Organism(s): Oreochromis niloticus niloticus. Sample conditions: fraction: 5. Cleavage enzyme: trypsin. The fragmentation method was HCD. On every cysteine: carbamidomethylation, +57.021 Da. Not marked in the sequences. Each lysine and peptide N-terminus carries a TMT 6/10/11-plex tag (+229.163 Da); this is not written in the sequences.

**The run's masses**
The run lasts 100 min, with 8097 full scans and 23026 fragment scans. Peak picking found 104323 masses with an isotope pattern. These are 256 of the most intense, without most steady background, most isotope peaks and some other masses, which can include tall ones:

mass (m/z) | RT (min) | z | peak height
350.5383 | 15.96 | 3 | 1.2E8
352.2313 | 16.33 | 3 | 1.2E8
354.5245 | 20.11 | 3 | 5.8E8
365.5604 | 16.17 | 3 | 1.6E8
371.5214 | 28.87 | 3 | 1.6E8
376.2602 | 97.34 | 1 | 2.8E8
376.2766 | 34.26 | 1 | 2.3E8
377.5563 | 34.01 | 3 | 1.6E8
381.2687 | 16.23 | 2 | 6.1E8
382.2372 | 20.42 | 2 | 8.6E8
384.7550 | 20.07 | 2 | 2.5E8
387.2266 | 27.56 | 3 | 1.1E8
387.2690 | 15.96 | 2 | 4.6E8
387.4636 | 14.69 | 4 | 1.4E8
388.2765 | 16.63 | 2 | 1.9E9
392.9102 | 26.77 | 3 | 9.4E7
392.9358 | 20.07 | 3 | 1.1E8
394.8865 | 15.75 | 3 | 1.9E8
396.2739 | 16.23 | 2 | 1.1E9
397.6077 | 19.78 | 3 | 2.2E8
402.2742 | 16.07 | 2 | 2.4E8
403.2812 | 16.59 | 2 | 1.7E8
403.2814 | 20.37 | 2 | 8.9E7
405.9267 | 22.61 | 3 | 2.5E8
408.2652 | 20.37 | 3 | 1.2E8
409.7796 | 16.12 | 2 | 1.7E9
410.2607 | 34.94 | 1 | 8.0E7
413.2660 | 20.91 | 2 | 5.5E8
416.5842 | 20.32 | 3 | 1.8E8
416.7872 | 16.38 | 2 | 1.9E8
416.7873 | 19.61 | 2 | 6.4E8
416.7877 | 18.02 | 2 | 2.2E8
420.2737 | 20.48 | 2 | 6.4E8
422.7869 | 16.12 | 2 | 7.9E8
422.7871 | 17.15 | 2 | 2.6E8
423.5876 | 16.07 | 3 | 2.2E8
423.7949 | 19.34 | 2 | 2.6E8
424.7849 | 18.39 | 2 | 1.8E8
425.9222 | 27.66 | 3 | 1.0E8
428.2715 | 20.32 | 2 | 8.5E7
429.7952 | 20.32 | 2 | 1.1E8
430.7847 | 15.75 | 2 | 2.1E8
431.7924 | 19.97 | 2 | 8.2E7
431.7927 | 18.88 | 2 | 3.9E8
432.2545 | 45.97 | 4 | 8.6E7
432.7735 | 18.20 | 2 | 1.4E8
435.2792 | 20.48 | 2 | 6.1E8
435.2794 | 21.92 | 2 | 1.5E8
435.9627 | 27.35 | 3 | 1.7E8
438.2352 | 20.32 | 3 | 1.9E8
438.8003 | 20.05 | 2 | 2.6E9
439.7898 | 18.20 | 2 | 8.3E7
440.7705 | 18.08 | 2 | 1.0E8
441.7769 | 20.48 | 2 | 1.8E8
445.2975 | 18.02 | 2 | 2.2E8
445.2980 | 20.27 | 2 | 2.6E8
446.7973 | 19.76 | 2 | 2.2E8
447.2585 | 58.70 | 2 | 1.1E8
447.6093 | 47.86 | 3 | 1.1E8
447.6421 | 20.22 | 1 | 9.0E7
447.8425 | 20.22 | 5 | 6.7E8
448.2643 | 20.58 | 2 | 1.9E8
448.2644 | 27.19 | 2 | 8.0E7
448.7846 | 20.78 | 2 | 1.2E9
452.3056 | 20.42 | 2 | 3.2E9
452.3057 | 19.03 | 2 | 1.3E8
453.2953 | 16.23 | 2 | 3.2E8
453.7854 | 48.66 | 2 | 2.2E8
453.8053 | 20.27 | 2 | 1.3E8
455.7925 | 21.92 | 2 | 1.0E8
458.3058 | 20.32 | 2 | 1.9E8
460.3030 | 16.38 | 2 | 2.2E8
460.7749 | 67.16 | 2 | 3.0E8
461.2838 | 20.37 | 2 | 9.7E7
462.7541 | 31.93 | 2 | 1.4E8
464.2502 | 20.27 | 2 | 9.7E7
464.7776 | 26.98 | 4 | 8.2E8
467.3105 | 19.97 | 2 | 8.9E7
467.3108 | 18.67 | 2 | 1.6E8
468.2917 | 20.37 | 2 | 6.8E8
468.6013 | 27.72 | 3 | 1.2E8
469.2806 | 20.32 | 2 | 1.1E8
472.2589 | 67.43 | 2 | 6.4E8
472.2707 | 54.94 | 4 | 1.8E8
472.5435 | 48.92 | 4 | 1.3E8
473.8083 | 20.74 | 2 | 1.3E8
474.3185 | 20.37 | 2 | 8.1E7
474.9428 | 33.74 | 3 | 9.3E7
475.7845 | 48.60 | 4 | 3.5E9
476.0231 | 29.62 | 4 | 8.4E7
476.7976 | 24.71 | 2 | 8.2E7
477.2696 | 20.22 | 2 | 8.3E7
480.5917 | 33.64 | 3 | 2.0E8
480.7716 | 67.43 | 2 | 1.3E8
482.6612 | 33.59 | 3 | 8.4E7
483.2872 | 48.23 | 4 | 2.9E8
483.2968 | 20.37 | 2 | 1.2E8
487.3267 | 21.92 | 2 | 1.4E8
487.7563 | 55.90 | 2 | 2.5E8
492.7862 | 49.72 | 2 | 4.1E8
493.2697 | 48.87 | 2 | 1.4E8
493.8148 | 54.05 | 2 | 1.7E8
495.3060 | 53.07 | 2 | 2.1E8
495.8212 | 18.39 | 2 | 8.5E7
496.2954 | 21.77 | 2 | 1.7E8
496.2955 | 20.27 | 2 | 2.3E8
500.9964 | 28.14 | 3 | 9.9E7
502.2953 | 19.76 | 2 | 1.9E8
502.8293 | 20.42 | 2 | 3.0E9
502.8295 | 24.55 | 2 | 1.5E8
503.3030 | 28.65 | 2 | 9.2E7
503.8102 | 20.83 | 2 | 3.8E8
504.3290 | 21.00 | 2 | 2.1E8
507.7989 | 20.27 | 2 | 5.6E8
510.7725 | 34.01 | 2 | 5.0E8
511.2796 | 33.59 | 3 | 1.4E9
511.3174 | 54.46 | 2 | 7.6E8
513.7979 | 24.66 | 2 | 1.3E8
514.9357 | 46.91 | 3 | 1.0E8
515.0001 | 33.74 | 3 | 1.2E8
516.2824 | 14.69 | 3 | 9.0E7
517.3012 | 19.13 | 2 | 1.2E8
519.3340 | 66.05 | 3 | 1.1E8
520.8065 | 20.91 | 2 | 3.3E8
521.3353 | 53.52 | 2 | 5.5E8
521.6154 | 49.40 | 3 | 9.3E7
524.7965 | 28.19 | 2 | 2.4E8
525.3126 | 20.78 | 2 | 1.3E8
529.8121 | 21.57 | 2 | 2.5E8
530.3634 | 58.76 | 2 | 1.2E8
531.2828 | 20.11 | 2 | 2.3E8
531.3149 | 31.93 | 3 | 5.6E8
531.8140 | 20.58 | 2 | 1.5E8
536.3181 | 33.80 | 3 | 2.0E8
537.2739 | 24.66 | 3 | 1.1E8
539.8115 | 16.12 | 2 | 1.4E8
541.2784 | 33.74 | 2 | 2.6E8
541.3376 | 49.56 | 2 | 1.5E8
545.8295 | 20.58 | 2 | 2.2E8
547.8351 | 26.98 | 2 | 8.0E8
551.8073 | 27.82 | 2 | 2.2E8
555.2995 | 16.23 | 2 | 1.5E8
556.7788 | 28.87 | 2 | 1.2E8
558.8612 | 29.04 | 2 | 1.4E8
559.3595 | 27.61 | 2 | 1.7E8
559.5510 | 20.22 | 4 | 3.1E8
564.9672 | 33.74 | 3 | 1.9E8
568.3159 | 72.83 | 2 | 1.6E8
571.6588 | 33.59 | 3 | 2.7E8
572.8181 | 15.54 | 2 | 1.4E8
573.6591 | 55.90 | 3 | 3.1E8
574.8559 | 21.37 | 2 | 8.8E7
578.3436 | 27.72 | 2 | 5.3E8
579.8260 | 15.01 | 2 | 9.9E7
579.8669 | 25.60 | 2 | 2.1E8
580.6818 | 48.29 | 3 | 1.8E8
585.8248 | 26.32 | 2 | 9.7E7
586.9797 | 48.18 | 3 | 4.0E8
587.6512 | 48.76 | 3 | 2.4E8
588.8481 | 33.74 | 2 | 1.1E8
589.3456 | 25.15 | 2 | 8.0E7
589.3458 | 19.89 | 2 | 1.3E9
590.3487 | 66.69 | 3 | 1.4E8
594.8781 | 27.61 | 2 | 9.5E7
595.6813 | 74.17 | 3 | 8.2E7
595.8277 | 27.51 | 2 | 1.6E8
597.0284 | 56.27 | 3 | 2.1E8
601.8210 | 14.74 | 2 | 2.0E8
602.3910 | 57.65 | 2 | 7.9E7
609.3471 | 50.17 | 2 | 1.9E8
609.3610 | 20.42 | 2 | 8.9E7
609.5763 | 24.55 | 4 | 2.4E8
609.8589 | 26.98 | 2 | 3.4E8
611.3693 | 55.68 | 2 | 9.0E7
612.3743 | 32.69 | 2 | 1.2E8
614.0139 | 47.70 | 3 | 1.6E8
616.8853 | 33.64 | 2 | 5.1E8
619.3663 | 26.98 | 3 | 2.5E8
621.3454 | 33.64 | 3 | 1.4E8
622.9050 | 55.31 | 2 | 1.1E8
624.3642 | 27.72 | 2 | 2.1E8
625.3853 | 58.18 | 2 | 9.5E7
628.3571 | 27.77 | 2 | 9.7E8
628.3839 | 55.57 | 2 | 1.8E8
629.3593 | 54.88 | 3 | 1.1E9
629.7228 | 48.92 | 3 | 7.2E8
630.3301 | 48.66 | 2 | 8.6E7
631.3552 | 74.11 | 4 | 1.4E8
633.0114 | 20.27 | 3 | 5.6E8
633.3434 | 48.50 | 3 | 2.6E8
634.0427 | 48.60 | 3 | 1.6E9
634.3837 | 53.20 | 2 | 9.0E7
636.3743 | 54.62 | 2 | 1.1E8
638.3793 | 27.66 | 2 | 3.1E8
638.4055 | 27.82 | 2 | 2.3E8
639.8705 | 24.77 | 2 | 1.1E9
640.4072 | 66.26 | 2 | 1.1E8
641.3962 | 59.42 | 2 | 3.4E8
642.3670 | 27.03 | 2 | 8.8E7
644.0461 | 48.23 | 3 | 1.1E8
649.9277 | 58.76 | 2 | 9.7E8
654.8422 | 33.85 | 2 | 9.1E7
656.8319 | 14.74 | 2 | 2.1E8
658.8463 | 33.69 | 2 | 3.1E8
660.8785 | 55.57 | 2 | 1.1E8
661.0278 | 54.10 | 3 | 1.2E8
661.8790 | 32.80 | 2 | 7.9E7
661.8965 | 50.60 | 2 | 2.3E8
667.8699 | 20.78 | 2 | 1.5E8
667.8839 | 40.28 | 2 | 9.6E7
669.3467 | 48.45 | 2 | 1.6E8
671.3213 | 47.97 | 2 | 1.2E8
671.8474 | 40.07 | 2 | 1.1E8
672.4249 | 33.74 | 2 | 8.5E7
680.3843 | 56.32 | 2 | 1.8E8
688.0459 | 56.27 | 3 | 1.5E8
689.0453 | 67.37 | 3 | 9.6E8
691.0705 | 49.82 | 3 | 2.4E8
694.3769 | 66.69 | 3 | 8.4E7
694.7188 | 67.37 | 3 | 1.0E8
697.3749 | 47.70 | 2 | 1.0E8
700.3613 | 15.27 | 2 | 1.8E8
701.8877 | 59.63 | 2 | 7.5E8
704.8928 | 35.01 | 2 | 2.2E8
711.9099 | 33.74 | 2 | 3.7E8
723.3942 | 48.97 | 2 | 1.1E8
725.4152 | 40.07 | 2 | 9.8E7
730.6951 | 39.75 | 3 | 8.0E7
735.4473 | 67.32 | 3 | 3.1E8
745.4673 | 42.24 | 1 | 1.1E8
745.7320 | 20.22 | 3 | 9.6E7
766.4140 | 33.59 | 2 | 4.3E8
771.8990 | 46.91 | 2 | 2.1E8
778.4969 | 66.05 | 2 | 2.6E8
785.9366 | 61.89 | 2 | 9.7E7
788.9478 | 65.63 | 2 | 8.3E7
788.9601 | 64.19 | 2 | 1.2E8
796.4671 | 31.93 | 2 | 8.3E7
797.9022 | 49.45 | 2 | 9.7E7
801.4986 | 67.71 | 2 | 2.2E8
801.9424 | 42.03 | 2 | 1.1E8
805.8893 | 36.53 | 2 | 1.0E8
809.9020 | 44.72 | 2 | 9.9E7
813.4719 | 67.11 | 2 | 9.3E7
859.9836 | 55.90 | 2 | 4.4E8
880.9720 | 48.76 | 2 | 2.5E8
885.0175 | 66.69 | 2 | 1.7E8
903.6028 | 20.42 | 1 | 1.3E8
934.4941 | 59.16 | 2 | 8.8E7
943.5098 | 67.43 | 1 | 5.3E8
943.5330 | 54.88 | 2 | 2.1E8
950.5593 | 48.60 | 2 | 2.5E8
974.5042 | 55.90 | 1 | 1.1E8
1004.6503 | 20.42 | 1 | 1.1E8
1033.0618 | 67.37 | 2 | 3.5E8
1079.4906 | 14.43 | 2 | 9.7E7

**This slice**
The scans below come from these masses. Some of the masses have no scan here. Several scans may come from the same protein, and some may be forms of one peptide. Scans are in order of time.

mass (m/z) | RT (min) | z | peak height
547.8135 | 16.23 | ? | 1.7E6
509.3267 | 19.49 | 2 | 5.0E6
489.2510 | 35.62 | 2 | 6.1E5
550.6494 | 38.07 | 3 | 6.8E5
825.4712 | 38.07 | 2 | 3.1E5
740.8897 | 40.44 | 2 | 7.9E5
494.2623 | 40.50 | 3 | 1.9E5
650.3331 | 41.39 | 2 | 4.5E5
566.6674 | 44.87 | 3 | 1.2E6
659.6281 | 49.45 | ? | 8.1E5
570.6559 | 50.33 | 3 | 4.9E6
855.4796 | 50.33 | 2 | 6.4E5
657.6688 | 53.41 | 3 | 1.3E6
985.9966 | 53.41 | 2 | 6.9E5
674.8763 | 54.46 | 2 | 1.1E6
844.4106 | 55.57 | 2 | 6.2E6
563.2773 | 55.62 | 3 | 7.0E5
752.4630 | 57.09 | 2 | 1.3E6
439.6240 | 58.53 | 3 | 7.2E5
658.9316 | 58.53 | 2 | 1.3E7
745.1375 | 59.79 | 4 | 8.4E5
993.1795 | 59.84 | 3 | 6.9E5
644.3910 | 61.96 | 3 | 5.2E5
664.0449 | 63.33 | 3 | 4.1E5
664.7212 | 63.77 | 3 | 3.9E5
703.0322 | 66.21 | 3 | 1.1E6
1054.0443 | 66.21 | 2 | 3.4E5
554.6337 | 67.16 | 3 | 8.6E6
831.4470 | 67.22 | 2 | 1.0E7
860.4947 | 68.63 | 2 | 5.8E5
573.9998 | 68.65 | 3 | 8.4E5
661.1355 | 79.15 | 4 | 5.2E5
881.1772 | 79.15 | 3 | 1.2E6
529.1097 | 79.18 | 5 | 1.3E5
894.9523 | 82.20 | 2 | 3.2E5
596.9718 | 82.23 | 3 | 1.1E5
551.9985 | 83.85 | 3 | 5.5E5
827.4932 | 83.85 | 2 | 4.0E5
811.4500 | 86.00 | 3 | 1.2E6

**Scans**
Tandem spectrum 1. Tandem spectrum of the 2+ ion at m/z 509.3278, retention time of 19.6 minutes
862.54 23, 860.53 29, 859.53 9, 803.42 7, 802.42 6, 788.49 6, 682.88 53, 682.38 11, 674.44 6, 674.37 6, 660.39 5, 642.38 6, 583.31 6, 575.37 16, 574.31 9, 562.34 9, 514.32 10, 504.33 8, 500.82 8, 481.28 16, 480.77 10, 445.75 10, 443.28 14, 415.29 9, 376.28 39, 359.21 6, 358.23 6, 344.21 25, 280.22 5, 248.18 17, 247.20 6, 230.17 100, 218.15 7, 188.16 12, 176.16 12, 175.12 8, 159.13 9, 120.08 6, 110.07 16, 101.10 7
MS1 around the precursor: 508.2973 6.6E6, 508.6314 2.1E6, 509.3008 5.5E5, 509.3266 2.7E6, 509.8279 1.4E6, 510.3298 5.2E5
Shortlist: {"AAAAAGK": "likely"}
Source protein: Protein YIPF3 (YIPF3, I3JJE1), if the peptide is right
Assignments:
230.17,whole tag
376.28,y1
415.29,a3
443.28,b3
500.82,precursor-17^2
504.33,y3
514.32,b4
575.37,y4
642.38,b6

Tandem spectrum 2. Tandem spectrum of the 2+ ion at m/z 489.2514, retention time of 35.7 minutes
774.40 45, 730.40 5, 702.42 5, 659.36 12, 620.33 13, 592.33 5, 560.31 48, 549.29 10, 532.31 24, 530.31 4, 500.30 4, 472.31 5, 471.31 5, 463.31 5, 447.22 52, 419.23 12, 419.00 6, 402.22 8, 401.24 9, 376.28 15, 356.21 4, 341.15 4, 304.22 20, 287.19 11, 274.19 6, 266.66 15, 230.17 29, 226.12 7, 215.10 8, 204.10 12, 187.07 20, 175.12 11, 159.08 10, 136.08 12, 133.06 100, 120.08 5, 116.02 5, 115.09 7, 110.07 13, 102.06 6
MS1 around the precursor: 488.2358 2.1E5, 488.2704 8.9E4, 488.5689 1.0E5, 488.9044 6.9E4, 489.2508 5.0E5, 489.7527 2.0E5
Shortlist: {"GCIVDAN": "near certain"}
Source protein: 40S ribosomal protein S6 (RPS6, A0A669F8E0)
Assignments:
133.06,y1
187.07,y2-17
204.10,y2
215.10,internal VD
230.17,whole tag
287.19,b1
419.23,a2
447.22,b2
532.31,a3
560.31,b3
774.40,b5

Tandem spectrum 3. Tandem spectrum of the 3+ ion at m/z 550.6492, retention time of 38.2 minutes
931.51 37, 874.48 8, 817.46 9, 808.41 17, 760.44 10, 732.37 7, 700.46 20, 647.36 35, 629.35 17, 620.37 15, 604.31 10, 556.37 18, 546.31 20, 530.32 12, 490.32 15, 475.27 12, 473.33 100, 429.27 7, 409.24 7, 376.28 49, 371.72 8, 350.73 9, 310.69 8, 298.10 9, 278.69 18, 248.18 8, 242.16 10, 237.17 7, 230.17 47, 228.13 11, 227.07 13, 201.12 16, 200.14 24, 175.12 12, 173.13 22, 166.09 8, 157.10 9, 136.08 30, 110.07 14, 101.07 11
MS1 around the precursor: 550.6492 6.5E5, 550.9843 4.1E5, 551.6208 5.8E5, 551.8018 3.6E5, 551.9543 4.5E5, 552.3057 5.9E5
Shortlist: {"GSTATLGGGVM[Oxidation]PK": "near certain"}
Source protein: Protein disulfide-isomerase A6 (PDIA6, A0A669DLG5)
Assignments:
157.10,internal GV
228.13,internal LGG
230.17,whole tag
237.17,y2^2
278.69,y3-64^2
310.69,y3^2
376.28,y1
473.33,y2
475.27,b3
546.31,b4
556.37,y3-64
620.37,y3
629.35,b5-18
647.36,b5
760.44,b6
817.46,b7
874.48,b8
931.51,b9
Likely interfering peptide: AQTYDLQESNVR [z=3] - y1 175.12, b2 429.27, b3 530.32, y5 604.31, y6 732.37, b5 808.41

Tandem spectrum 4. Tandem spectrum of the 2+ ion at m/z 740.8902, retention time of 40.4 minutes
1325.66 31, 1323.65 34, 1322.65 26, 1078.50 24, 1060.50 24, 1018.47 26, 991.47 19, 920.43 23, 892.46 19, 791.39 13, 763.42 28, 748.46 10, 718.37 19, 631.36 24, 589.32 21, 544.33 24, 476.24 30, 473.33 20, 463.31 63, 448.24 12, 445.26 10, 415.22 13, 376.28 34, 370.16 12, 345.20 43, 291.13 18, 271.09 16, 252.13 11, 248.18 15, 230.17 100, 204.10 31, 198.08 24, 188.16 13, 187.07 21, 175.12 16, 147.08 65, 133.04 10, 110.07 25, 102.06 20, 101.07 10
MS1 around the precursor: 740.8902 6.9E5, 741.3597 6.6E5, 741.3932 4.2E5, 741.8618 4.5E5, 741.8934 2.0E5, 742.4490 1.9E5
Shortlist: {"DMLEGQDSK": "near certain"}
Source protein: WD repeat-containing protein 37 (WDR37, A0A669CTM0)
Assignments:
101.07,imm(Q)
102.06,imm(E)
230.17,whole tag
345.20,b1
376.28,y1
448.24,a2
463.31,y2
476.24,b2
589.32,b3
718.37,b4
763.42,y5
892.46,y6
1018.47,b7

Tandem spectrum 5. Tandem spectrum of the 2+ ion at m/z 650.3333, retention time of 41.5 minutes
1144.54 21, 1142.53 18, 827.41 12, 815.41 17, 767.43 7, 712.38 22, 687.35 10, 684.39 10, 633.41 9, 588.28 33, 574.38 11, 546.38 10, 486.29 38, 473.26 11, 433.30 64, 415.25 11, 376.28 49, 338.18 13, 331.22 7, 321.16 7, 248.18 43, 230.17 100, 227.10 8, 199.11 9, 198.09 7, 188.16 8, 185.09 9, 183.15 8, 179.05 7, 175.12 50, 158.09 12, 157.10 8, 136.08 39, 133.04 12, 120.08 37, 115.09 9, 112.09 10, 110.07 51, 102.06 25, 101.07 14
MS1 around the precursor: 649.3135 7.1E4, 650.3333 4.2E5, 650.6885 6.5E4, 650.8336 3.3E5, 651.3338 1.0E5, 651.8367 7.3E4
Shortlist: {"QDDVQFYR": "near certain"}
Source protein: Plexin-C1 (plxnc1, A0A669AWP2)
Assignments:
101.07,imm(Q)
112.09,imm(R-17)
120.08,imm(F)
136.08,imm(Y)
158.09,y1-17
175.12,y1
230.17,whole tag
321.16,y2-17
338.18,y2
473.26,b2
588.28,b3
687.35,b4
712.38,y5
815.41,b5
827.41,y6

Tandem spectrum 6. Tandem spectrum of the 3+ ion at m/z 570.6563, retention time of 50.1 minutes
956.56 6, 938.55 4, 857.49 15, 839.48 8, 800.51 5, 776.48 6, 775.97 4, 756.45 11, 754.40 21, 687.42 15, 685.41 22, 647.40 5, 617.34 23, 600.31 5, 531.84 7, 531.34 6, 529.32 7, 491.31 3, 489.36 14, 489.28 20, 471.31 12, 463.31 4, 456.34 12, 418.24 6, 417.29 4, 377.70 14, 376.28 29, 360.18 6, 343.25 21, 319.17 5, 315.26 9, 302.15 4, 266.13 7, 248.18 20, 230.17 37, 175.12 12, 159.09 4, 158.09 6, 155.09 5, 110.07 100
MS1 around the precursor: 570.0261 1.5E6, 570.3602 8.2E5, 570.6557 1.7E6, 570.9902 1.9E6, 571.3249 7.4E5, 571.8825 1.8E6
Shortlist: {"LGAVDATVHQAVSGR": "near certain"}
Source protein: Protein disulfide-isomerase A6 (PDIA6, A0A669DLG5)
Assignments:
110.07,imm(H)
158.09,y1-17
175.12,y1
230.17,whole tag
266.13,internal HQ
302.15,y3-17
315.26,a1
319.17,y3
343.25,b1
377.70,y7^2
418.24,y4
471.31,b3
489.28,y5
600.31,y6-17
617.34,y6
685.41,b5
754.40,y7
756.45,b6
839.48,b7-18
857.49,b7
938.55,b8-18
956.56,b8

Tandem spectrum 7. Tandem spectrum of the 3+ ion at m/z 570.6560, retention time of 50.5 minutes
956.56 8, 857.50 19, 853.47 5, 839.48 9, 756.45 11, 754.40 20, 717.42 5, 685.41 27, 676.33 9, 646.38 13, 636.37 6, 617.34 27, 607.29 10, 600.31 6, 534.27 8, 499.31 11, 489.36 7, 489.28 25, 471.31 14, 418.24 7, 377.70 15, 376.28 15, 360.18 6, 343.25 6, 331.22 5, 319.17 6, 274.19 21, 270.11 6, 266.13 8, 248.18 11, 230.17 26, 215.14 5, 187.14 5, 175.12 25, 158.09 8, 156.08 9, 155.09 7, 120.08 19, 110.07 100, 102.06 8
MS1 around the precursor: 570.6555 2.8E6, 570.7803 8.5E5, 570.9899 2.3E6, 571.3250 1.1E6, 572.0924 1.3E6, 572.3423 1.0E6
The same precursor as scan 6 and at about the same time. The peaks in common include scan 6's b8, y1, y3, y4, y5, y6, y7 and y7^2.
Shortlist: {"LGAVDATVHQAVSGR": "near certain"}
Source protein: Protein disulfide-isomerase A6 (PDIA6, A0A669DLG5)
Assignments:
110.07,imm(H)
158.09,y1-17
175.12,y1
230.17,whole tag
266.13,internal HQ
319.17,y3
343.25,b1
377.70,y7^2
418.24,y4
471.31,b3
489.28,y5
600.31,y6-17
617.34,y6
685.41,b5
754.40,y7
756.45,b6
839.48,b7-18
853.47,y8
857.50,b7
956.56,b8
Likely interfering peptide: TPAFAESVTEGDVR [z=3] - y2 274.19, b3 499.31, b4 646.38, y6 676.33, b5 717.42

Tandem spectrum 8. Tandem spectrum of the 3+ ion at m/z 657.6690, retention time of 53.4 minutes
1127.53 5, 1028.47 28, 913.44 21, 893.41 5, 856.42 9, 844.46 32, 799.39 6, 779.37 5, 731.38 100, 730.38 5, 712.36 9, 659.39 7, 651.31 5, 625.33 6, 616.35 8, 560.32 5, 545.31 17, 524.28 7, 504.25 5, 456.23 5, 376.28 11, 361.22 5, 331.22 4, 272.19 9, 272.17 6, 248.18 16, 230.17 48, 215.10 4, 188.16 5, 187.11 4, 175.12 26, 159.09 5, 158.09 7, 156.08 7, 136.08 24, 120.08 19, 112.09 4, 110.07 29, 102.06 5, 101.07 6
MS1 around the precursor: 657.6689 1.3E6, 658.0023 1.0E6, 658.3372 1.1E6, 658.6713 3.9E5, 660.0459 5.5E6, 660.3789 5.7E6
Shortlist: {"TVDADIVDGGSSTYSVR": "near certain"}
Source protein: Filamin C (FLNC, A0A669BCI9)
Assignments:
112.09,imm(R-17)
136.08,imm(Y)
158.09,y1-17
175.12,y1
187.11,internal SV
215.10,internal VD
230.17,whole tag
331.22,b1
361.22,y3
524.28,y4
545.31,b3
616.35,b4
625.33,y5
712.36,y6
731.38,b5
799.39,y7
844.46,b6
856.42,y8
913.44,y9
1028.47,y10
1127.53,y11

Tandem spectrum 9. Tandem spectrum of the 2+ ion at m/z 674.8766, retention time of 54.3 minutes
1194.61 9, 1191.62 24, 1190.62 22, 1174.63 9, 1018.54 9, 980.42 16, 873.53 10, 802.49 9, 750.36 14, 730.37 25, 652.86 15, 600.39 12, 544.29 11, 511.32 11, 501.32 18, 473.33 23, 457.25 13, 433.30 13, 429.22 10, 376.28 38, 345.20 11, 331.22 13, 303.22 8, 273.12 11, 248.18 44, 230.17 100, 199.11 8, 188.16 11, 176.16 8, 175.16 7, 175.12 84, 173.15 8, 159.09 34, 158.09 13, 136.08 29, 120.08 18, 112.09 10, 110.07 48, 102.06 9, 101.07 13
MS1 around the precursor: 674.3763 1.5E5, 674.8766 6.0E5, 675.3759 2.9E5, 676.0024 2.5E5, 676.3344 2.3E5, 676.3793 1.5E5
Shortlist: {"TGLVTTAWDR": "near certain"}
Source protein: DCC-interacting protein 13-beta (APPL2, A0A669E525)
Assignments:
112.09,imm(R-17)
158.09,y1-17
159.09,imm(W)
175.12,y1
230.17,whole tag
273.12,y2-17
303.22,a1
331.22,b1
473.33,a3
501.32,b3
600.39,b4
802.49,b6
873.53,b7
1018.54,y9
1174.63,b9

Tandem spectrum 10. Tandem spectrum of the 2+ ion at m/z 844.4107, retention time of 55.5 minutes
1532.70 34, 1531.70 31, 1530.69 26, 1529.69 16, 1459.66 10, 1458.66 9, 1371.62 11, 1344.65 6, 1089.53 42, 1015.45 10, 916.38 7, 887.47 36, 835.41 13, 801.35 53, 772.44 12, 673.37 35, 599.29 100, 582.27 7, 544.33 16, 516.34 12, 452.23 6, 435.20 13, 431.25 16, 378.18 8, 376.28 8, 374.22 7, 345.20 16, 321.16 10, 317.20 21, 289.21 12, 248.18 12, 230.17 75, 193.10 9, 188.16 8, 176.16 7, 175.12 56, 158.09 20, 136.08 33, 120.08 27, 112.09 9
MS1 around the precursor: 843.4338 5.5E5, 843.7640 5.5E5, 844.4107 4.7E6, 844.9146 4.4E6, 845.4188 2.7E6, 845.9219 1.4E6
Shortlist: {"SGGLEVDSDFGGYR": "near certain"}
Source protein: Apoptosis-inducing factor 1, mitochondrial (AIFM1, I3K501)
Assignments:
112.09,imm(R-17)
120.08,imm(F)
136.08,imm(Y)
158.09,y1-17
175.12,y1
230.17,whole tag
289.21,a1
317.20,b1
321.16,y2-17
374.22,b2
378.18,y3-17
431.25,b3
435.20,y4-17
452.23,y4
516.34,a4
544.33,b4
582.27,y5-17
599.29,y5
673.37,b5
772.44,b6
801.35,y7
835.41,precursor-18^2
887.47,b7
916.38,y8
1015.45,y9
1089.53,b9
1371.62,y13

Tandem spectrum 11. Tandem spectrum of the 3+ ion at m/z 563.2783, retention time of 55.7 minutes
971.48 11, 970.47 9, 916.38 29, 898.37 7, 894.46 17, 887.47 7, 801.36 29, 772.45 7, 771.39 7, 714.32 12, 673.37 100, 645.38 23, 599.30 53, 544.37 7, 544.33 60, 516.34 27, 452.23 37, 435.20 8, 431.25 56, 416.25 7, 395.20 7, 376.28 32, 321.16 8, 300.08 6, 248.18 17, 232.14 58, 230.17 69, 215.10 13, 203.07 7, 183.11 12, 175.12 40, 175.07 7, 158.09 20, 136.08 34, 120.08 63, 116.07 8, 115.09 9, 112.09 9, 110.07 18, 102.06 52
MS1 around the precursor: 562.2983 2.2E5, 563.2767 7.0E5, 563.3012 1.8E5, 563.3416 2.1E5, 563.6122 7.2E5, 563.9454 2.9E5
Same neutral mass as scan 10, at another charge and at about the same time. Recurring here: that scan's b5, b6, b7, y1, y4, y5, y7 and y8.
Shortlist: {"SGGLEVDSDFGGYR": "near certain"}
Source protein: Apoptosis-inducing factor 1, mitochondrial (AIFM1, I3K501)
Assignments:
102.06,imm(E)
112.09,imm(R-17)
120.08,imm(F)
136.08,imm(Y)
158.09,y1-17
175.07,internal DS-28
175.12,y1
203.07,internal DS
215.10,internal VD
230.17,whole tag
321.16,y2-17
395.20,y3
431.25,b3
435.20,y4-17
452.23,y4
516.34,a4
544.33,b4
599.30,y5
645.38,a5
673.37,b5
714.32,y6
772.45,b6
801.36,y7
887.47,b7
898.37,y8-18
916.38,y8

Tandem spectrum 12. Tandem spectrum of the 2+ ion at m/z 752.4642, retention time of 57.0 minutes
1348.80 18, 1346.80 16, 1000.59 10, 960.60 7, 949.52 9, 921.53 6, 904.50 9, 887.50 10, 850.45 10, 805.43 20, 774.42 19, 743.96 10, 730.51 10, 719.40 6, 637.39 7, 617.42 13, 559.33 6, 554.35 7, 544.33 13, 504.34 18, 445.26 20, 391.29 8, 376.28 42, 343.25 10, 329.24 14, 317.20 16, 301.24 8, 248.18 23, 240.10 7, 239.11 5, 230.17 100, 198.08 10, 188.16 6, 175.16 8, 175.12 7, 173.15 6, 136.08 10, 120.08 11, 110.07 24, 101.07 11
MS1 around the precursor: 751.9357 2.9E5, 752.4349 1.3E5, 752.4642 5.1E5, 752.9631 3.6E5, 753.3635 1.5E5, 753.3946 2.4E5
Shortlist: {"SQVTELIQK": "toss-up", "SQVTELLQK": "toss-up"}
These differ only by I and L, which have the same mass.
Source protein: GTPase IMAP family member 4-like (LOC100702924, A0A669BZQ2)
Assignments under the best match:
101.07,imm(Q)
230.17,whole tag
317.20,b1
376.28,y1
445.26,b2
504.34,y2
544.33,b3
617.42,y3
730.51,y4
774.42,b5
960.60,y6
1000.59,b7

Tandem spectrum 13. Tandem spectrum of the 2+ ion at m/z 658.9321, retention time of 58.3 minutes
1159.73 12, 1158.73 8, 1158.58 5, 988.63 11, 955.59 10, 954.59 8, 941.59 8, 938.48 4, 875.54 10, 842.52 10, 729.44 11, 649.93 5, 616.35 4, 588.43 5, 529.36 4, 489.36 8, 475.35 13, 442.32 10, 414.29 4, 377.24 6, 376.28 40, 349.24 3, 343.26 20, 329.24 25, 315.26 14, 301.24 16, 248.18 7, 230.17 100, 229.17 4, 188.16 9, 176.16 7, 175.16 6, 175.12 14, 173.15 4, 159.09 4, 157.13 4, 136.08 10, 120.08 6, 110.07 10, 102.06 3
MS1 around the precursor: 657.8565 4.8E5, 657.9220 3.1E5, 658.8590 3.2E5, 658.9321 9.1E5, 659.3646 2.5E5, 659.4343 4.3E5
Shortlist: {"VLSEALVK": "very likely"}
Source protein: Apoptosis-inducing factor 1, mitochondrial (AIFM1, I3K501)
Assignments:
102.06,imm(E)
230.17,whole tag
301.24,a1
329.24,b1
376.28,y1
442.32,b2
475.35,y2
529.36,b3
588.43,y3
649.93,precursor-18^2
729.44,b5
842.52,b6
875.54,y6
941.59,b7
988.63,y7

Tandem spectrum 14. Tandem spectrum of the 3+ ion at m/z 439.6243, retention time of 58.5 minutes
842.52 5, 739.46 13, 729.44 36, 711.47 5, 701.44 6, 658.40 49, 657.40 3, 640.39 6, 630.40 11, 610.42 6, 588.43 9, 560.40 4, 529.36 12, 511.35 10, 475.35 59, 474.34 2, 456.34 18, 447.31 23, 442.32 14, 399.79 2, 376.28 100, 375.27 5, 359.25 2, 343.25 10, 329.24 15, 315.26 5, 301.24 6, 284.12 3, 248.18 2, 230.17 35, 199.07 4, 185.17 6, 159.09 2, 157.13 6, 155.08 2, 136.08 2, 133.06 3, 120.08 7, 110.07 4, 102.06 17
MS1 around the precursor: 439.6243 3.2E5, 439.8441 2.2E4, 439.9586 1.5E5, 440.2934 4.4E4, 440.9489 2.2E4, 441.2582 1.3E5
The same neutral mass as scan 13, at another charge and at about the same time. The peaks in common include that scan's b1, b2, b3, b5, b6, y1, y2 and y3.
Shortlist: {"VLSEALVK": "near certain"}
Source protein: Apoptosis-inducing factor 1, mitochondrial (AIFM1, I3K501)
Assignments:
102.06,imm(E)
230.17,whole tag
301.24,a1
329.24,b1
359.25,y1-17
376.28,y1
442.32,b2
475.35,y2
511.35,b3-18
529.36,b3
588.43,y3
630.40,a4
640.39,b4-18
658.40,b4
701.44,a5
729.44,b5
842.52,b6

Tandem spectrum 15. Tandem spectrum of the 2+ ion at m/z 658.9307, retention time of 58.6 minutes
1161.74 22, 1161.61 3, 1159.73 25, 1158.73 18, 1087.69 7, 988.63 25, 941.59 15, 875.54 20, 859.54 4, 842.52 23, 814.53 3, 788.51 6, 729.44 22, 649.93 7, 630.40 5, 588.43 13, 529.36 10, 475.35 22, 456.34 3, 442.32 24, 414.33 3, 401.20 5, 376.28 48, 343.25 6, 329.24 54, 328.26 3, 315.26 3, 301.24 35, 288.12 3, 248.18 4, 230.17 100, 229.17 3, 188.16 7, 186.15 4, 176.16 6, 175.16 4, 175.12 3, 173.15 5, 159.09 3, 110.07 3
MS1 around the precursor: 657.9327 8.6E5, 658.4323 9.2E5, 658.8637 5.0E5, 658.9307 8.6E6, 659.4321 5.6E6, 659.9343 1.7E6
The same precursor as scan 13 and at about the same time. The peaks in common include that scan's b5, b6, b7, y1, y2, y3, y6 and y7.
Shortlist: {"VLSEALVK": "very likely"}
Source protein: Apoptosis-inducing factor 1, mitochondrial (AIFM1, I3K501)
Assignments:
230.17,whole tag
288.12,internal SEA
301.24,a1
329.24,b1
376.28,y1
401.20,internal LSEA
414.33,a2
442.32,b2
475.35,y2
529.36,b3
588.43,y3
649.93,precursor-18^2
729.44,b5
788.51,y5
814.53,a6
842.52,b6
875.54,y6
941.59,b7
988.63,y7

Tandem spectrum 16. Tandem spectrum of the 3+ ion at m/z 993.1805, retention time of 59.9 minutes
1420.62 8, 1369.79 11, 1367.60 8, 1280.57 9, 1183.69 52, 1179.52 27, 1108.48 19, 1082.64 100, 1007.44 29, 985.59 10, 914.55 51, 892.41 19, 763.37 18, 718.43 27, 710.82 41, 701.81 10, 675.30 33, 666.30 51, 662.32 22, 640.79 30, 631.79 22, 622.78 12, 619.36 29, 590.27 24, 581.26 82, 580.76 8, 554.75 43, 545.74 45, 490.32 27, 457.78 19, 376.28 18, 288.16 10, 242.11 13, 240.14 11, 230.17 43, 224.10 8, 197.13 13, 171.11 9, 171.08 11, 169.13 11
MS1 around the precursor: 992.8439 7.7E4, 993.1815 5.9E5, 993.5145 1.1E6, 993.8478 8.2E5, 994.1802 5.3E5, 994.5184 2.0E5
Shortlist: {"SESETEDTATSAVASVTPAPVVENK": "near certain"}
Source protein: Apoptosis-inducing factor 1, mitochondrial (AIFM1, I3K501)
Assignments:
169.13,internal PV-28
171.11,internal AV
197.13,internal PV
230.17,whole tag
288.16,internal SVT
376.28,y1
457.78,y6^2
490.32,y2
619.36,y3
662.32,b4
718.43,y4
763.37,b5
892.41,b6
914.55,y6
985.59,y7
1007.44,b7
1082.64,y8
1108.48,b8
1179.52,b9
1183.69,y9
1280.57,b10
1367.60,b11
1369.79,y11
1420.62,b12-18

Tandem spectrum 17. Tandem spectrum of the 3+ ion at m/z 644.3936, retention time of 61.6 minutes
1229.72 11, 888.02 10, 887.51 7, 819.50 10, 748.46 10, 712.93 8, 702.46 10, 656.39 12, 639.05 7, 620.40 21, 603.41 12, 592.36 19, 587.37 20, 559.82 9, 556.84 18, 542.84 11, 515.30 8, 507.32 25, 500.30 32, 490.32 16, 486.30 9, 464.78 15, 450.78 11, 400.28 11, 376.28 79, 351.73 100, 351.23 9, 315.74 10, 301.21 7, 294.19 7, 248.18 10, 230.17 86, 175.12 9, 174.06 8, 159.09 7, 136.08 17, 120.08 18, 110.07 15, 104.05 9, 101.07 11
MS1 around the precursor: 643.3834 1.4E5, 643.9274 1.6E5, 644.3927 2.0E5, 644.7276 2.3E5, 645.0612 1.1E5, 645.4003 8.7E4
Shortlist: {"KDPEALAQLMK": "near certain"}
Source protein: DCC-interacting protein 13-beta (APPL2, A0A669E525)
Assignments:
101.07,imm(Q)
104.05,imm(M)
230.17,whole tag
351.73,b2^2
376.28,y1
464.78,b4^2
500.30,b5^2
507.32,y2
556.84,b6^2
592.36,b7^2
620.40,y3
656.39,b8^2
702.46,b2
712.93,b9^2
748.46,y4
819.50,y5
1229.72,y9

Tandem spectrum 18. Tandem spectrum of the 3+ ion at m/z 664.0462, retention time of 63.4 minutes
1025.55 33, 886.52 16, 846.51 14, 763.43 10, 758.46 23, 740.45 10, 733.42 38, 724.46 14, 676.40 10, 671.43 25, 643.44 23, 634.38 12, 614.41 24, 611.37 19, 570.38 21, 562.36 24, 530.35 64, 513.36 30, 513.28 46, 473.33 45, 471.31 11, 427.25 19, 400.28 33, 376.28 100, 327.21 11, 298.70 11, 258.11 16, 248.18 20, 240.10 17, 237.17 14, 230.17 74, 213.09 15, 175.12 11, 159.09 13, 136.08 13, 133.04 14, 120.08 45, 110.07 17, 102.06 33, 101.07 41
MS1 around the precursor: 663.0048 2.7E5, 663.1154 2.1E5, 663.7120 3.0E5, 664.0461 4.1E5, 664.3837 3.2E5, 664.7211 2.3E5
Shortlist: {"VAITGSQQELGNWK picked at isotope +1": "near certain"}
Source protein: Starch-binding domain-containing protein 1 (stbd1, A0A669F1E8)
Assignments:
101.07,imm(Q)
102.06,imm(E)
159.09,imm(W)
230.17,whole tag
376.28,y1
400.28,b2
513.36,b3
562.36,y2
614.41,b4
643.44,a5
671.43,b5
676.40,y3
733.42,y4
740.45,b6-18
758.46,b6
846.51,y5
886.52,b7

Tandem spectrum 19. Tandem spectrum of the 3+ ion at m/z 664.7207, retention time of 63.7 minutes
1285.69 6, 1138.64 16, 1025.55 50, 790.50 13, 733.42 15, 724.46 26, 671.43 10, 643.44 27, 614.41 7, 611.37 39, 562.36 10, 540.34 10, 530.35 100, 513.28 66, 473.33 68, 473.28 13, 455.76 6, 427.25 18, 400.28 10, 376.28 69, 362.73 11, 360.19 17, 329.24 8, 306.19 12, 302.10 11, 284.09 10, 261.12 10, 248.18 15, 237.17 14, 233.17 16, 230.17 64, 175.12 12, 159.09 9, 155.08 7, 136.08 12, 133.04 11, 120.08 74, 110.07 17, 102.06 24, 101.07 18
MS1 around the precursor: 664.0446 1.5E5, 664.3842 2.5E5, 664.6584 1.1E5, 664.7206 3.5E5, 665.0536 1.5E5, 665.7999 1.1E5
Shortlist: {"VAITGSQQELGNWK picked at isotope +3": "likely"}
Source protein: Starch-binding domain-containing protein 1 (stbd1, A0A669F1E8), if the peptide is right
Assignments:
101.07,imm(Q)
102.06,imm(E)
159.09,imm(W)
230.17,whole tag
329.24,b1
376.28,y1
400.28,b2
562.36,y2
614.41,b4
643.44,a5
671.43,b5
733.42,y4

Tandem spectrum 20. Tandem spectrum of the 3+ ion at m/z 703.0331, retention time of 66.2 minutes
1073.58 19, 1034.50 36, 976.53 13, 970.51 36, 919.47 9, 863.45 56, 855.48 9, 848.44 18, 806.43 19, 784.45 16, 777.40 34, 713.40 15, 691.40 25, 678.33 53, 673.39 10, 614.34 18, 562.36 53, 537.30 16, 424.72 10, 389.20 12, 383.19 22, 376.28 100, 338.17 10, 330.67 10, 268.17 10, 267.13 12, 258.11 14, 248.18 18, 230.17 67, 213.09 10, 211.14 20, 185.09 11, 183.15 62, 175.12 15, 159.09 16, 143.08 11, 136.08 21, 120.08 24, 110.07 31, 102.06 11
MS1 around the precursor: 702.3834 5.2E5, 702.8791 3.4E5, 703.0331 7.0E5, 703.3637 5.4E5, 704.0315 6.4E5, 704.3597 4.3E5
Shortlist: {"M[Oxidation]ATEVAADPLGDEWK": "near certain"}
Source protein: 40S ribosomal protein S6 (RPS6, A0A669F8E0)
Assignments:
102.06,imm(E)
143.08,internal AA
159.09,imm(W)
183.15,internal PL-28
185.09,internal DP-28
211.14,internal PL
213.09,internal DP
230.17,whole tag
258.11,internal AAD
268.17,internal PLG
376.28,y1
383.19,internal DPLG
537.30,y7^2
562.36,y2
614.34,b4-64
673.39,y3-18
678.33,b4
691.40,y3
713.40,b5-64
777.40,b5
784.45,b6-64
806.43,y4
848.44,b6
855.48,b7-64
863.45,y5
919.47,b7
970.51,b8-64
976.53,y6
1034.50,b8
1073.58,y7

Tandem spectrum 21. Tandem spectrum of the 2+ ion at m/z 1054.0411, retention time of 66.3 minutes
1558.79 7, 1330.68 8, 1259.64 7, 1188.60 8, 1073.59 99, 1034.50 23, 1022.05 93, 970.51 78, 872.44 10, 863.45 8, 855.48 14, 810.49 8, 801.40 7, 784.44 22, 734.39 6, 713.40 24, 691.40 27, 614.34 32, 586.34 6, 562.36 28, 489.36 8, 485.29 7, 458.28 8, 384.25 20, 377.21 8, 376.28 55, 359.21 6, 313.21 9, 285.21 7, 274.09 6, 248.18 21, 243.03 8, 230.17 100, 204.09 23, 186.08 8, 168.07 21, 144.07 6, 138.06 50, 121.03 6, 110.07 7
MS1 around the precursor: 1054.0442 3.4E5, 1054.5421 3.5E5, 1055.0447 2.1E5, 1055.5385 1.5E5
The same neutral mass as scan 20, at another charge and at about the same time. The peaks in common include scan 20's b8, y1, y2, y3, y5 and y7.
Shortlist: {"M[Oxidation]ATEVAADPLGDEWK": "near certain"}
Source protein: 40S ribosomal protein S6 (RPS6, A0A669F8E0)
Assignments:
230.17,whole tag
376.28,y1
377.21,b1
384.25,b2-64
485.29,b3-64
562.36,y2
614.34,b4-64
691.40,y3
713.40,b5-64
784.44,b6-64
855.48,b7-64
863.45,y5
970.51,b8-64
1022.05,precursor-64^2
1034.50,b8
1073.59,y7
1188.60,y8
1259.64,y9
1330.68,y10
1558.79,y12

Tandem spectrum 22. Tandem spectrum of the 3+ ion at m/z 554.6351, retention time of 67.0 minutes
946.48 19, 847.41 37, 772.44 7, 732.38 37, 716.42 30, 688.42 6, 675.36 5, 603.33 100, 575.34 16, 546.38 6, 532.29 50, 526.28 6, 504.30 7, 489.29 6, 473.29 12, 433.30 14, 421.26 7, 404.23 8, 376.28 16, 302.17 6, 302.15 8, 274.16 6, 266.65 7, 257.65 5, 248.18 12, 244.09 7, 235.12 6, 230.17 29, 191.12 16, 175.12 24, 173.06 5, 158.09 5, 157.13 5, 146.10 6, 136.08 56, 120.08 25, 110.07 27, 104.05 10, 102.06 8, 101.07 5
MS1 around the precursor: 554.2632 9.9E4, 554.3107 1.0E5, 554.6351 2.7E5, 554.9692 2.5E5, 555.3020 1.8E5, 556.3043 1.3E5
Shortlist: {"SSQAIVDGAMNALR": "near certain"}
Source protein: Protein disulfide-isomerase A6 (PDIA6, A0A669DLG5)
Assignments:
101.07,imm(Q)
104.05,imm(M)
158.09,y1-17
173.06,internal DG
175.12,y1
230.17,whole tag
244.09,internal DGA
404.23,b2
473.29,y4
504.30,a3
532.29,b3
575.34,a4
603.33,b4
675.36,y6
688.42,a5
716.42,b5
732.38,y7
847.41,y8
946.48,y9

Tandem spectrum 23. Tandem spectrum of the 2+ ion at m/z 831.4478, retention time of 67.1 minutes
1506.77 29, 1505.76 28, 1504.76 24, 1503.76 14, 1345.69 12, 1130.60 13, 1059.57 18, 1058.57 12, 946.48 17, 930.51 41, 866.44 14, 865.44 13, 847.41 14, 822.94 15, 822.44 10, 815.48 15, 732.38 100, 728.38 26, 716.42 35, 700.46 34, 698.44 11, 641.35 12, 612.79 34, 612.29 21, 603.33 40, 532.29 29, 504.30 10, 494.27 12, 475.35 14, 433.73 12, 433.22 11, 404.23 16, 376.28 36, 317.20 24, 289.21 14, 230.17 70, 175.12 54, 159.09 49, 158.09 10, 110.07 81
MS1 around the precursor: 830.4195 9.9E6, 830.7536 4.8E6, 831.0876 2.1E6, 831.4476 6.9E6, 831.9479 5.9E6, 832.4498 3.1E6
The same neutral mass as scan 22, in a different charge state and at about the same time. Shared peaks include scan 22's b2, b3, b4, b5, y1, y7, y8 and y9.
Shortlist: {"SSQAIVDGAMNALR": "near certain"}
Source protein: Protein disulfide-isomerase A6 (PDIA6, A0A669DLG5)
Assignments:
158.09,y1-17
175.12,y1
230.17,whole tag
289.21,a1
317.20,b1
404.23,b2
504.30,a3
532.29,b3
603.33,b4
716.42,b5
732.38,y7
815.48,b6
822.44,precursor-18^2
822.94,precursor-17^2
847.41,y8
930.51,b7
946.48,y9
1058.57,b9
1059.57,y10
1130.60,y11
1345.69,y13

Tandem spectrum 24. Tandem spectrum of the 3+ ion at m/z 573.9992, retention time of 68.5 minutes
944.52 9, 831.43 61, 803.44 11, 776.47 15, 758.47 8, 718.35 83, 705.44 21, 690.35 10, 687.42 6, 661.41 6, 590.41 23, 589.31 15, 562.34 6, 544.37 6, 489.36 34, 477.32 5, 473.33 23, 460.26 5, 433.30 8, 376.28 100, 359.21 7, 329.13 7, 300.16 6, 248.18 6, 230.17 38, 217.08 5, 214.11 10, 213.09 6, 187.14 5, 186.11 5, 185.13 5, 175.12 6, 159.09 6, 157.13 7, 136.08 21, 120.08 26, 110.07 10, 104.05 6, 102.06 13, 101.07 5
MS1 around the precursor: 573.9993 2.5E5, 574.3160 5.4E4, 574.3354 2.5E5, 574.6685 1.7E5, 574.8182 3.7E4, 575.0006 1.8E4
Shortlist: {"ETEEILADTLK": "near certain"}
Source protein: Eukaryotic translation initiation factor 6 (EIF6, I3KQH6)
Assignments:
102.06,imm(E)
157.13,internal LA-28
185.13,internal LA
217.08,internal DT
230.17,whole tag
300.16,internal LAD
359.21,b1
376.28,y1
460.26,b2
489.36,y2
589.31,b3
590.41,y3
687.42,y4-18
690.35,a4
705.44,y4
718.35,b4
758.47,y5-18
776.47,y5
803.44,a5
831.43,b5
944.52,b6

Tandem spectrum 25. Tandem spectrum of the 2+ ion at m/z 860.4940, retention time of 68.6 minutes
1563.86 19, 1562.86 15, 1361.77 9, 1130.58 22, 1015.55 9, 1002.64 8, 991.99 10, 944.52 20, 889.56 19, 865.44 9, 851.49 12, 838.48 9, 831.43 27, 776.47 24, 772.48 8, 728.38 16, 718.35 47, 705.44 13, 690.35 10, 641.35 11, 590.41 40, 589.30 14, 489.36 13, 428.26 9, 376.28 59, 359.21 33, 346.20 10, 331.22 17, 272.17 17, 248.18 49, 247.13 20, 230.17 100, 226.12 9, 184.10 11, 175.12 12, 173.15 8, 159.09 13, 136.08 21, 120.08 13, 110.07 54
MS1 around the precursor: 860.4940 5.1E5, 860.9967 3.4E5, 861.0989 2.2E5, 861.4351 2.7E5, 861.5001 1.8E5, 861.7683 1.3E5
Same neutral mass as scan 24, in a different charge state and at about the same time. Recurring here: scan 24's b4, b5, b6, y1, y2, y3, y4 and y5.
Shortlist: {"ETEEILADTLK": "near certain"}
Source protein: Eukaryotic translation initiation factor 6 (EIF6, I3KQH6)
Assignments:
230.17,whole tag
331.22,a1
359.21,b1
376.28,y1
489.36,y2
589.30,b3
590.41,y3
690.35,a4
705.44,y4
718.35,b4
776.47,y5
831.43,b5
851.49,precursor-18^2
889.56,y6
944.52,b6
1002.64,y7
1015.55,b7
1130.58,b8
1361.77,y10

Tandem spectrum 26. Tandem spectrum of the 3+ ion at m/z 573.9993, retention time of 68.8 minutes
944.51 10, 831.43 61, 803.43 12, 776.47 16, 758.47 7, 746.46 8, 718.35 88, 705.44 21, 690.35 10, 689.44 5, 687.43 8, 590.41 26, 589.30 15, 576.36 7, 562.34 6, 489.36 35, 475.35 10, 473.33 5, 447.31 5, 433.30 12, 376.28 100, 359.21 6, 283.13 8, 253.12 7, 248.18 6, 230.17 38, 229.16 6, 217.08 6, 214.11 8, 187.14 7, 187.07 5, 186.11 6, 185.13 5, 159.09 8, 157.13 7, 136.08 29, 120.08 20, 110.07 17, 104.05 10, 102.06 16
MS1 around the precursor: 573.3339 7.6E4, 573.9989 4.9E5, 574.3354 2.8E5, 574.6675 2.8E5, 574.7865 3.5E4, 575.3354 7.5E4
Same precursor as scan 24 and at about the same time. Recurring here: that scan's b4, b5, b6, y1, y2, y3, y4 and y5.
Shortlist: {"ETEEILADTLK": "near certain"}
Source protein: Eukaryotic translation initiation factor 6 (EIF6, I3KQH6)
Assignments:
102.06,imm(E)
157.13,internal LA-28
185.13,internal LA
187.07,internal AD
217.08,internal DT
230.17,whole tag
359.21,b1
376.28,y1
489.36,y2
589.30,b3
590.41,y3
687.43,y4-18
690.35,a4
705.44,y4
718.35,b4
758.47,y5-18
776.47,y5
831.43,b5
944.51,b6

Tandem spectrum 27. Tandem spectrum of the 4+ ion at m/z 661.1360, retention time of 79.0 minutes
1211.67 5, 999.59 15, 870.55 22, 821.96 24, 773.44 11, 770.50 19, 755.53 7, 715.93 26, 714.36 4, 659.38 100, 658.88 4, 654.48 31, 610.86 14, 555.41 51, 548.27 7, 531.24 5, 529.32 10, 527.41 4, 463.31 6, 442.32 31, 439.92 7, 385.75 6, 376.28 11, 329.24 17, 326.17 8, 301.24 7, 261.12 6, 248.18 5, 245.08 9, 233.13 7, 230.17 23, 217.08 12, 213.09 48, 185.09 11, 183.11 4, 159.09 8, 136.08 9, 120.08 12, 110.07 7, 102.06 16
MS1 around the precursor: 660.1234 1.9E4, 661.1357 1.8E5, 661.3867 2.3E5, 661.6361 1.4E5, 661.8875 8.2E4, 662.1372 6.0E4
Shortlist: {"VLIVTDEPDLPYMRPPLSK": "near certain"}
Source protein: Apoptosis-inducing factor 1, mitochondrial (AIFM1, I3K501)
Assignments:
102.06,imm(E)
136.08,imm(Y)
185.09,internal PD-28
213.09,internal PD
217.08,internal TD
230.17,whole tag
233.13,internal PY-28
245.08,internal DE
261.12,internal PY
301.24,a1
326.17,internal PDL
329.24,b1
376.28,y1
385.75,y5^2
439.92,y9^3
442.32,b2
463.31,y2
527.41,a3
529.32,y7^2
548.27,internal PYMR
555.41,b3
610.86,y8^2
654.48,b4
659.38,y9^2
715.93,y10^2
755.53,b5
770.50,y5
773.44,y11^2
821.96,y12^2
870.55,b6
999.59,b7
1211.67,b9

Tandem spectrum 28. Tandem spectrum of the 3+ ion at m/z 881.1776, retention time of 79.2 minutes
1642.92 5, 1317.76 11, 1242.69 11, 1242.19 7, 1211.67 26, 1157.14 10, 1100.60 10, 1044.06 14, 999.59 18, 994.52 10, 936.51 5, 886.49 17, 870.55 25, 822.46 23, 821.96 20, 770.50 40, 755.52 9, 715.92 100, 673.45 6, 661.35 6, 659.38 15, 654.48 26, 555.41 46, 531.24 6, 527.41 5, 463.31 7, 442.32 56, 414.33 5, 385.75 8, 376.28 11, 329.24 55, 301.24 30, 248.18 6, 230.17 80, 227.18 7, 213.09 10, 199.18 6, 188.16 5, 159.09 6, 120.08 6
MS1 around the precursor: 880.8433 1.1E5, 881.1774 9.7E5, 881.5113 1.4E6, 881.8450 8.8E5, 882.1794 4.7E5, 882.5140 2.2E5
Same neutral mass as scan 27, at another charge and at about the same time. The peaks in common include that scan's b9, y1, y2, y5, y5^2, y9^2, y10^2 and y12^2.
Shortlist: {"VLIVTDEPDLPYMRPPLSK": "near certain"}
Source protein: Apoptosis-inducing factor 1, mitochondrial (AIFM1, I3K501)
Assignments:
199.18,internal LI-28
213.09,internal PD
227.18,internal LI
230.17,whole tag
301.24,a1
329.24,b1
376.28,y1
385.75,y5^2
414.33,a2
442.32,b2
463.31,y2
527.41,a3
555.41,b3
654.48,b4
659.38,y9^2
673.45,y4
715.92,y10^2
755.52,b5
770.50,y5
821.96,y12^2
822.46,y12^2 M+1
870.55,b6
886.49,y13^2
936.51,b14^2
994.52,y15^2
999.59,b7
1044.06,y16^2
1100.60,y17^2
1157.14,y18^2
1211.67,b9
1317.76,y9
1642.92,y12

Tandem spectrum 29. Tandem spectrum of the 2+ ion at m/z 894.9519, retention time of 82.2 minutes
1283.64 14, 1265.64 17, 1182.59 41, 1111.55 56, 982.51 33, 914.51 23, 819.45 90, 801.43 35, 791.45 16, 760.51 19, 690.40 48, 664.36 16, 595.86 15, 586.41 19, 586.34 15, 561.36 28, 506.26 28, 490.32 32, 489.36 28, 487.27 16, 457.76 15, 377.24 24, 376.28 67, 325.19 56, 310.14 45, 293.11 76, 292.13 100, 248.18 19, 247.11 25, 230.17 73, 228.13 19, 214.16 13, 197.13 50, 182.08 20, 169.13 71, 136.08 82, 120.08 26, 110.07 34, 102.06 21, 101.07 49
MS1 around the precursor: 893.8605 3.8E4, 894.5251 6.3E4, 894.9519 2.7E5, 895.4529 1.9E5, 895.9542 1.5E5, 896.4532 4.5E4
Shortlist: {"FLAEEYEATPVQY": "near certain"}
Source protein: Saccharopine dehydrogenase-like oxidoreductase (SCCPDH, I3KKE0)
Assignments:
101.07,imm(Q)
102.06,imm(E)
120.08,imm(F)
136.08,imm(Y)
169.13,internal PV-28
182.08,y1
197.13,internal PV
228.13,internal VQ
230.17,whole tag
292.13,y2-18
293.11,y2-17
310.14,y2
325.19,internal PVQ
377.24,b1
490.32,b2
506.26,y4
561.36,b3
690.40,b4
791.45,a5
801.43,b5-18
819.45,b5
982.51,b6
1111.55,b7
1182.59,b8
1265.64,b9-18
1283.64,b9

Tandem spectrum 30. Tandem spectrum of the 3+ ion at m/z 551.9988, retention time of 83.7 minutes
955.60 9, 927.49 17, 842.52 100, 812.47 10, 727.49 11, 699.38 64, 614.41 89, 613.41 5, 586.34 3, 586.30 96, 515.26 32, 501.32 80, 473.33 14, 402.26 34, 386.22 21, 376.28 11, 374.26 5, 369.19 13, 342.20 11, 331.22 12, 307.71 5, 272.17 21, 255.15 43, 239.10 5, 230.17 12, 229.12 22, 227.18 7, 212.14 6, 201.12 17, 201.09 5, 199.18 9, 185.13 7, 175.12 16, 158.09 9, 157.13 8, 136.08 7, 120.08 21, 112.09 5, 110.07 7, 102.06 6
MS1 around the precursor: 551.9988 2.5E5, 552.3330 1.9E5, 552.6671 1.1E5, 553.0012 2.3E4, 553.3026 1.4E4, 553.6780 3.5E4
Shortlist: {"TAVLLDILAENPR": "near certain"}
Source protein: BCL10 immune signaling adaptor (bcl10, I3JS82)
Assignments:
102.06,imm(E)
112.09,imm(R-17)
157.13,internal LA-28
158.09,y1-17
175.12,y1
185.13,internal LA
199.18,internal LL-28
201.09,internal AE
201.12,internal LD-28
227.18,internal LL
229.12,internal LD
230.17,whole tag
255.15,y2-17
272.17,y2
331.22,b1
342.20,internal LLD
369.19,y3-17
374.26,a2
386.22,y3
402.26,b2
473.33,a3
501.32,b3
515.26,y4
586.30,y5
614.41,b4
699.38,y6
727.49,b5
812.47,y7
842.52,b6
927.49,y8
955.60,b7

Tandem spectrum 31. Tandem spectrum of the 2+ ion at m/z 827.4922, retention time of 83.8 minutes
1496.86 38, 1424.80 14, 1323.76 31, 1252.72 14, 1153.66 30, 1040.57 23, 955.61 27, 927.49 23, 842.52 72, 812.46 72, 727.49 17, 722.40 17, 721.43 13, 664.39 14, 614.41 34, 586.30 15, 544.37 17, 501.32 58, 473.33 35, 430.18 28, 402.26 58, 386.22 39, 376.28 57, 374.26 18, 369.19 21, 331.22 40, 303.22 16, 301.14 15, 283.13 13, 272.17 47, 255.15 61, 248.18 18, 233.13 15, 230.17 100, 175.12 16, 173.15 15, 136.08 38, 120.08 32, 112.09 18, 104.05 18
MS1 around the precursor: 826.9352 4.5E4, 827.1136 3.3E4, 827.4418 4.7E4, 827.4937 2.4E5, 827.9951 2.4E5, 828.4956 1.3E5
Same neutral mass as scan 30, at another charge and at about the same time. Shared peaks include that scan's b6, b7, y1, y2, y3, y5, y7 and y8.
Shortlist: {"TAVLLDILAENPR": "near certain"}
Source protein: BCL10 immune signaling adaptor (bcl10, I3JS82)
Assignments:
112.09,imm(R-17)
175.12,y1
230.17,whole tag
255.15,y2-17
272.17,y2
303.22,a1
331.22,b1
369.19,y3-17
374.26,a2
386.22,y3
402.26,b2
473.33,a3
501.32,b3
586.30,y5
614.41,b4
727.49,b5
812.46,y7
842.52,b6
927.49,y8
955.61,b7
1040.57,y9
1153.66,y10
1252.72,y11
1323.76,y12

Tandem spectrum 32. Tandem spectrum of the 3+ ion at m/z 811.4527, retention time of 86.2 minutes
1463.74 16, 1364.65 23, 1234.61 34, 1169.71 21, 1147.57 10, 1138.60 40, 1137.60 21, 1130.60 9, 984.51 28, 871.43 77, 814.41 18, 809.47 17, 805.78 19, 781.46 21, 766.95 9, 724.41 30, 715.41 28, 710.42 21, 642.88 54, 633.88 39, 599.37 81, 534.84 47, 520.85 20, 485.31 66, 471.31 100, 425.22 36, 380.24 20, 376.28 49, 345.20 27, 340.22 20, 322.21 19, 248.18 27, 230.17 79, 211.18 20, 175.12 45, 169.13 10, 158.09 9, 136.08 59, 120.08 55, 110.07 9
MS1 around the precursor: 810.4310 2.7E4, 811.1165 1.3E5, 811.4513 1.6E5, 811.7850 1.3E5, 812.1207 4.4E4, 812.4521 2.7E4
Shortlist: unidentified
Several fragments fit a peptide of similar m/z: DKGPIVESYIGFIESYR [z=3] - y1 175.12, y3 425.22, y6 814.41, y7 871.43, y8 984.51, y9 1147.57, y10 1234.61

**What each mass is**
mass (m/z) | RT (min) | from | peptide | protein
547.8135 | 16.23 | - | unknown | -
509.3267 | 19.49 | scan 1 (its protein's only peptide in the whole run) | AAAAAGK (uncertain) | YIPF3, if the peptide is right (rests on one peptide)
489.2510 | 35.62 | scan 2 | GCIVDAN | RPS6
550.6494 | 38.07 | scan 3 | GSTATLGGGVM[Oxidation]PK | PDIA6
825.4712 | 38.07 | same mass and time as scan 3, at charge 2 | GSTATLGGGVM[Oxidation]PK | PDIA6
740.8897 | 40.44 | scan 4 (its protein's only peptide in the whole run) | DMLEGQDSK | WDR37 (rests on one peptide)
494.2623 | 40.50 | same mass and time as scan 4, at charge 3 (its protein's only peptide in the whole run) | DMLEGQDSK | WDR37 (rests on one peptide)
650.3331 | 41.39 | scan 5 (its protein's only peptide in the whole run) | QDDVQFYR | plxnc1 (rests on one peptide)
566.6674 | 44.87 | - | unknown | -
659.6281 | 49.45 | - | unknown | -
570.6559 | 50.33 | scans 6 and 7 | LGAVDATVHQAVSGR | PDIA6
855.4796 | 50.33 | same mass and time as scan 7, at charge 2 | LGAVDATVHQAVSGR | PDIA6
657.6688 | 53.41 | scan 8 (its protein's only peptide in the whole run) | TVDADIVDGGSSTYSVR | FLNC (rests on one peptide)
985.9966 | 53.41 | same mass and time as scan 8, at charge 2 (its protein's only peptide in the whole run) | TVDADIVDGGSSTYSVR | FLNC (rests on one peptide)
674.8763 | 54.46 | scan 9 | TGLVTTAWDR | APPL2
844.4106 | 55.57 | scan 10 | SGGLEVDSDFGGYR | AIFM1
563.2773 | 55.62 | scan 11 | SGGLEVDSDFGGYR | AIFM1
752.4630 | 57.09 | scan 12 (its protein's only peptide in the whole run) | SQVTELIQK (I or L uncertain) | GTPase IMAP family member 4-like (A0A669BZQ2) (rests on one peptide)
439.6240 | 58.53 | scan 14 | VLSEALVK | AIFM1
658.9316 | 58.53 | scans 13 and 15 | VLSEALVK | AIFM1
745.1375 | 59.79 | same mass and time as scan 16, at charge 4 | SESETEDTATSAVASVTPAPVVENK | AIFM1
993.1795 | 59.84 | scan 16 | SESETEDTATSAVASVTPAPVVENK | AIFM1
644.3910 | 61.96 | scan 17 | KDPEALAQLMK | APPL2
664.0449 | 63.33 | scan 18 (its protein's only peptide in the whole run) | VAITGSQQELGNWK picked at isotope +1 | stbd1 (rests on one peptide)
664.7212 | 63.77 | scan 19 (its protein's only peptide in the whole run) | VAITGSQQELGNWK picked at isotope +3 (uncertain) | stbd1, if the peptide is right (rests on one peptide)
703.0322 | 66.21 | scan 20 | M[Oxidation]ATEVAADPLGDEWK | RPS6
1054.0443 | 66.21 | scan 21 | M[Oxidation]ATEVAADPLGDEWK | RPS6
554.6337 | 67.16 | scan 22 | SSQAIVDGAMNALR | PDIA6
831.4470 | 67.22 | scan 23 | SSQAIVDGAMNALR | PDIA6
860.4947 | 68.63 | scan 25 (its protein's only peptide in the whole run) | ETEEILADTLK | EIF6 (rests on one peptide)
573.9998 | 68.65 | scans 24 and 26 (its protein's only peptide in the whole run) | ETEEILADTLK | EIF6 (rests on one peptide)
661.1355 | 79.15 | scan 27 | VLIVTDEPDLPYMRPPLSK | AIFM1
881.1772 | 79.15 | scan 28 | VLIVTDEPDLPYMRPPLSK | AIFM1
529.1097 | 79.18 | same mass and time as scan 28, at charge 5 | VLIVTDEPDLPYMRPPLSK | AIFM1
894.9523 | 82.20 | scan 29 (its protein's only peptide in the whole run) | FLAEEYEATPVQY | SCCPDH (rests on one peptide)
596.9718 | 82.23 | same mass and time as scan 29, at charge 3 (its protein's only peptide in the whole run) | FLAEEYEATPVQY | SCCPDH (rests on one peptide)
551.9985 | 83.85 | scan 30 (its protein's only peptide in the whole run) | TAVLLDILAENPR | bcl10 (rests on one peptide)
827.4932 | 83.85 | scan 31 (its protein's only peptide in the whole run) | TAVLLDILAENPR | bcl10 (rests on one peptide)
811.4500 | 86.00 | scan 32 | unknown | -

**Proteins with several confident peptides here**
- Scans 2, 20 and 21: 2 peptides of 40S ribosomal protein S6 (RPS6, A0A669F8E0). These scans cover residues 32-46 and 99-105 of its 249 residues.
- Scans 3, 6, 7, 22 and 23: 3 peptides of Protein disulfide-isomerase A6 (PDIA6, A0A669DLG5). These scans cover residues 141-154, 241-255 and 417-429 of its 463 residues.
- Scans 9 and 17: 2 peptides of DCC-interacting protein 13-beta (APPL2, A0A669E525). These scans cover residues 291-300 and 625-635 of its 668 residues.
- Scans 10, 11, 13, 14, 15, 16, 27 and 28: 4 peptides of Apoptosis-inducing factor 1, mitochondrial (AIFM1, I3K501). These scans cover residues 199-217, 403-410, 449-462 and 570-594 of its 650 residues.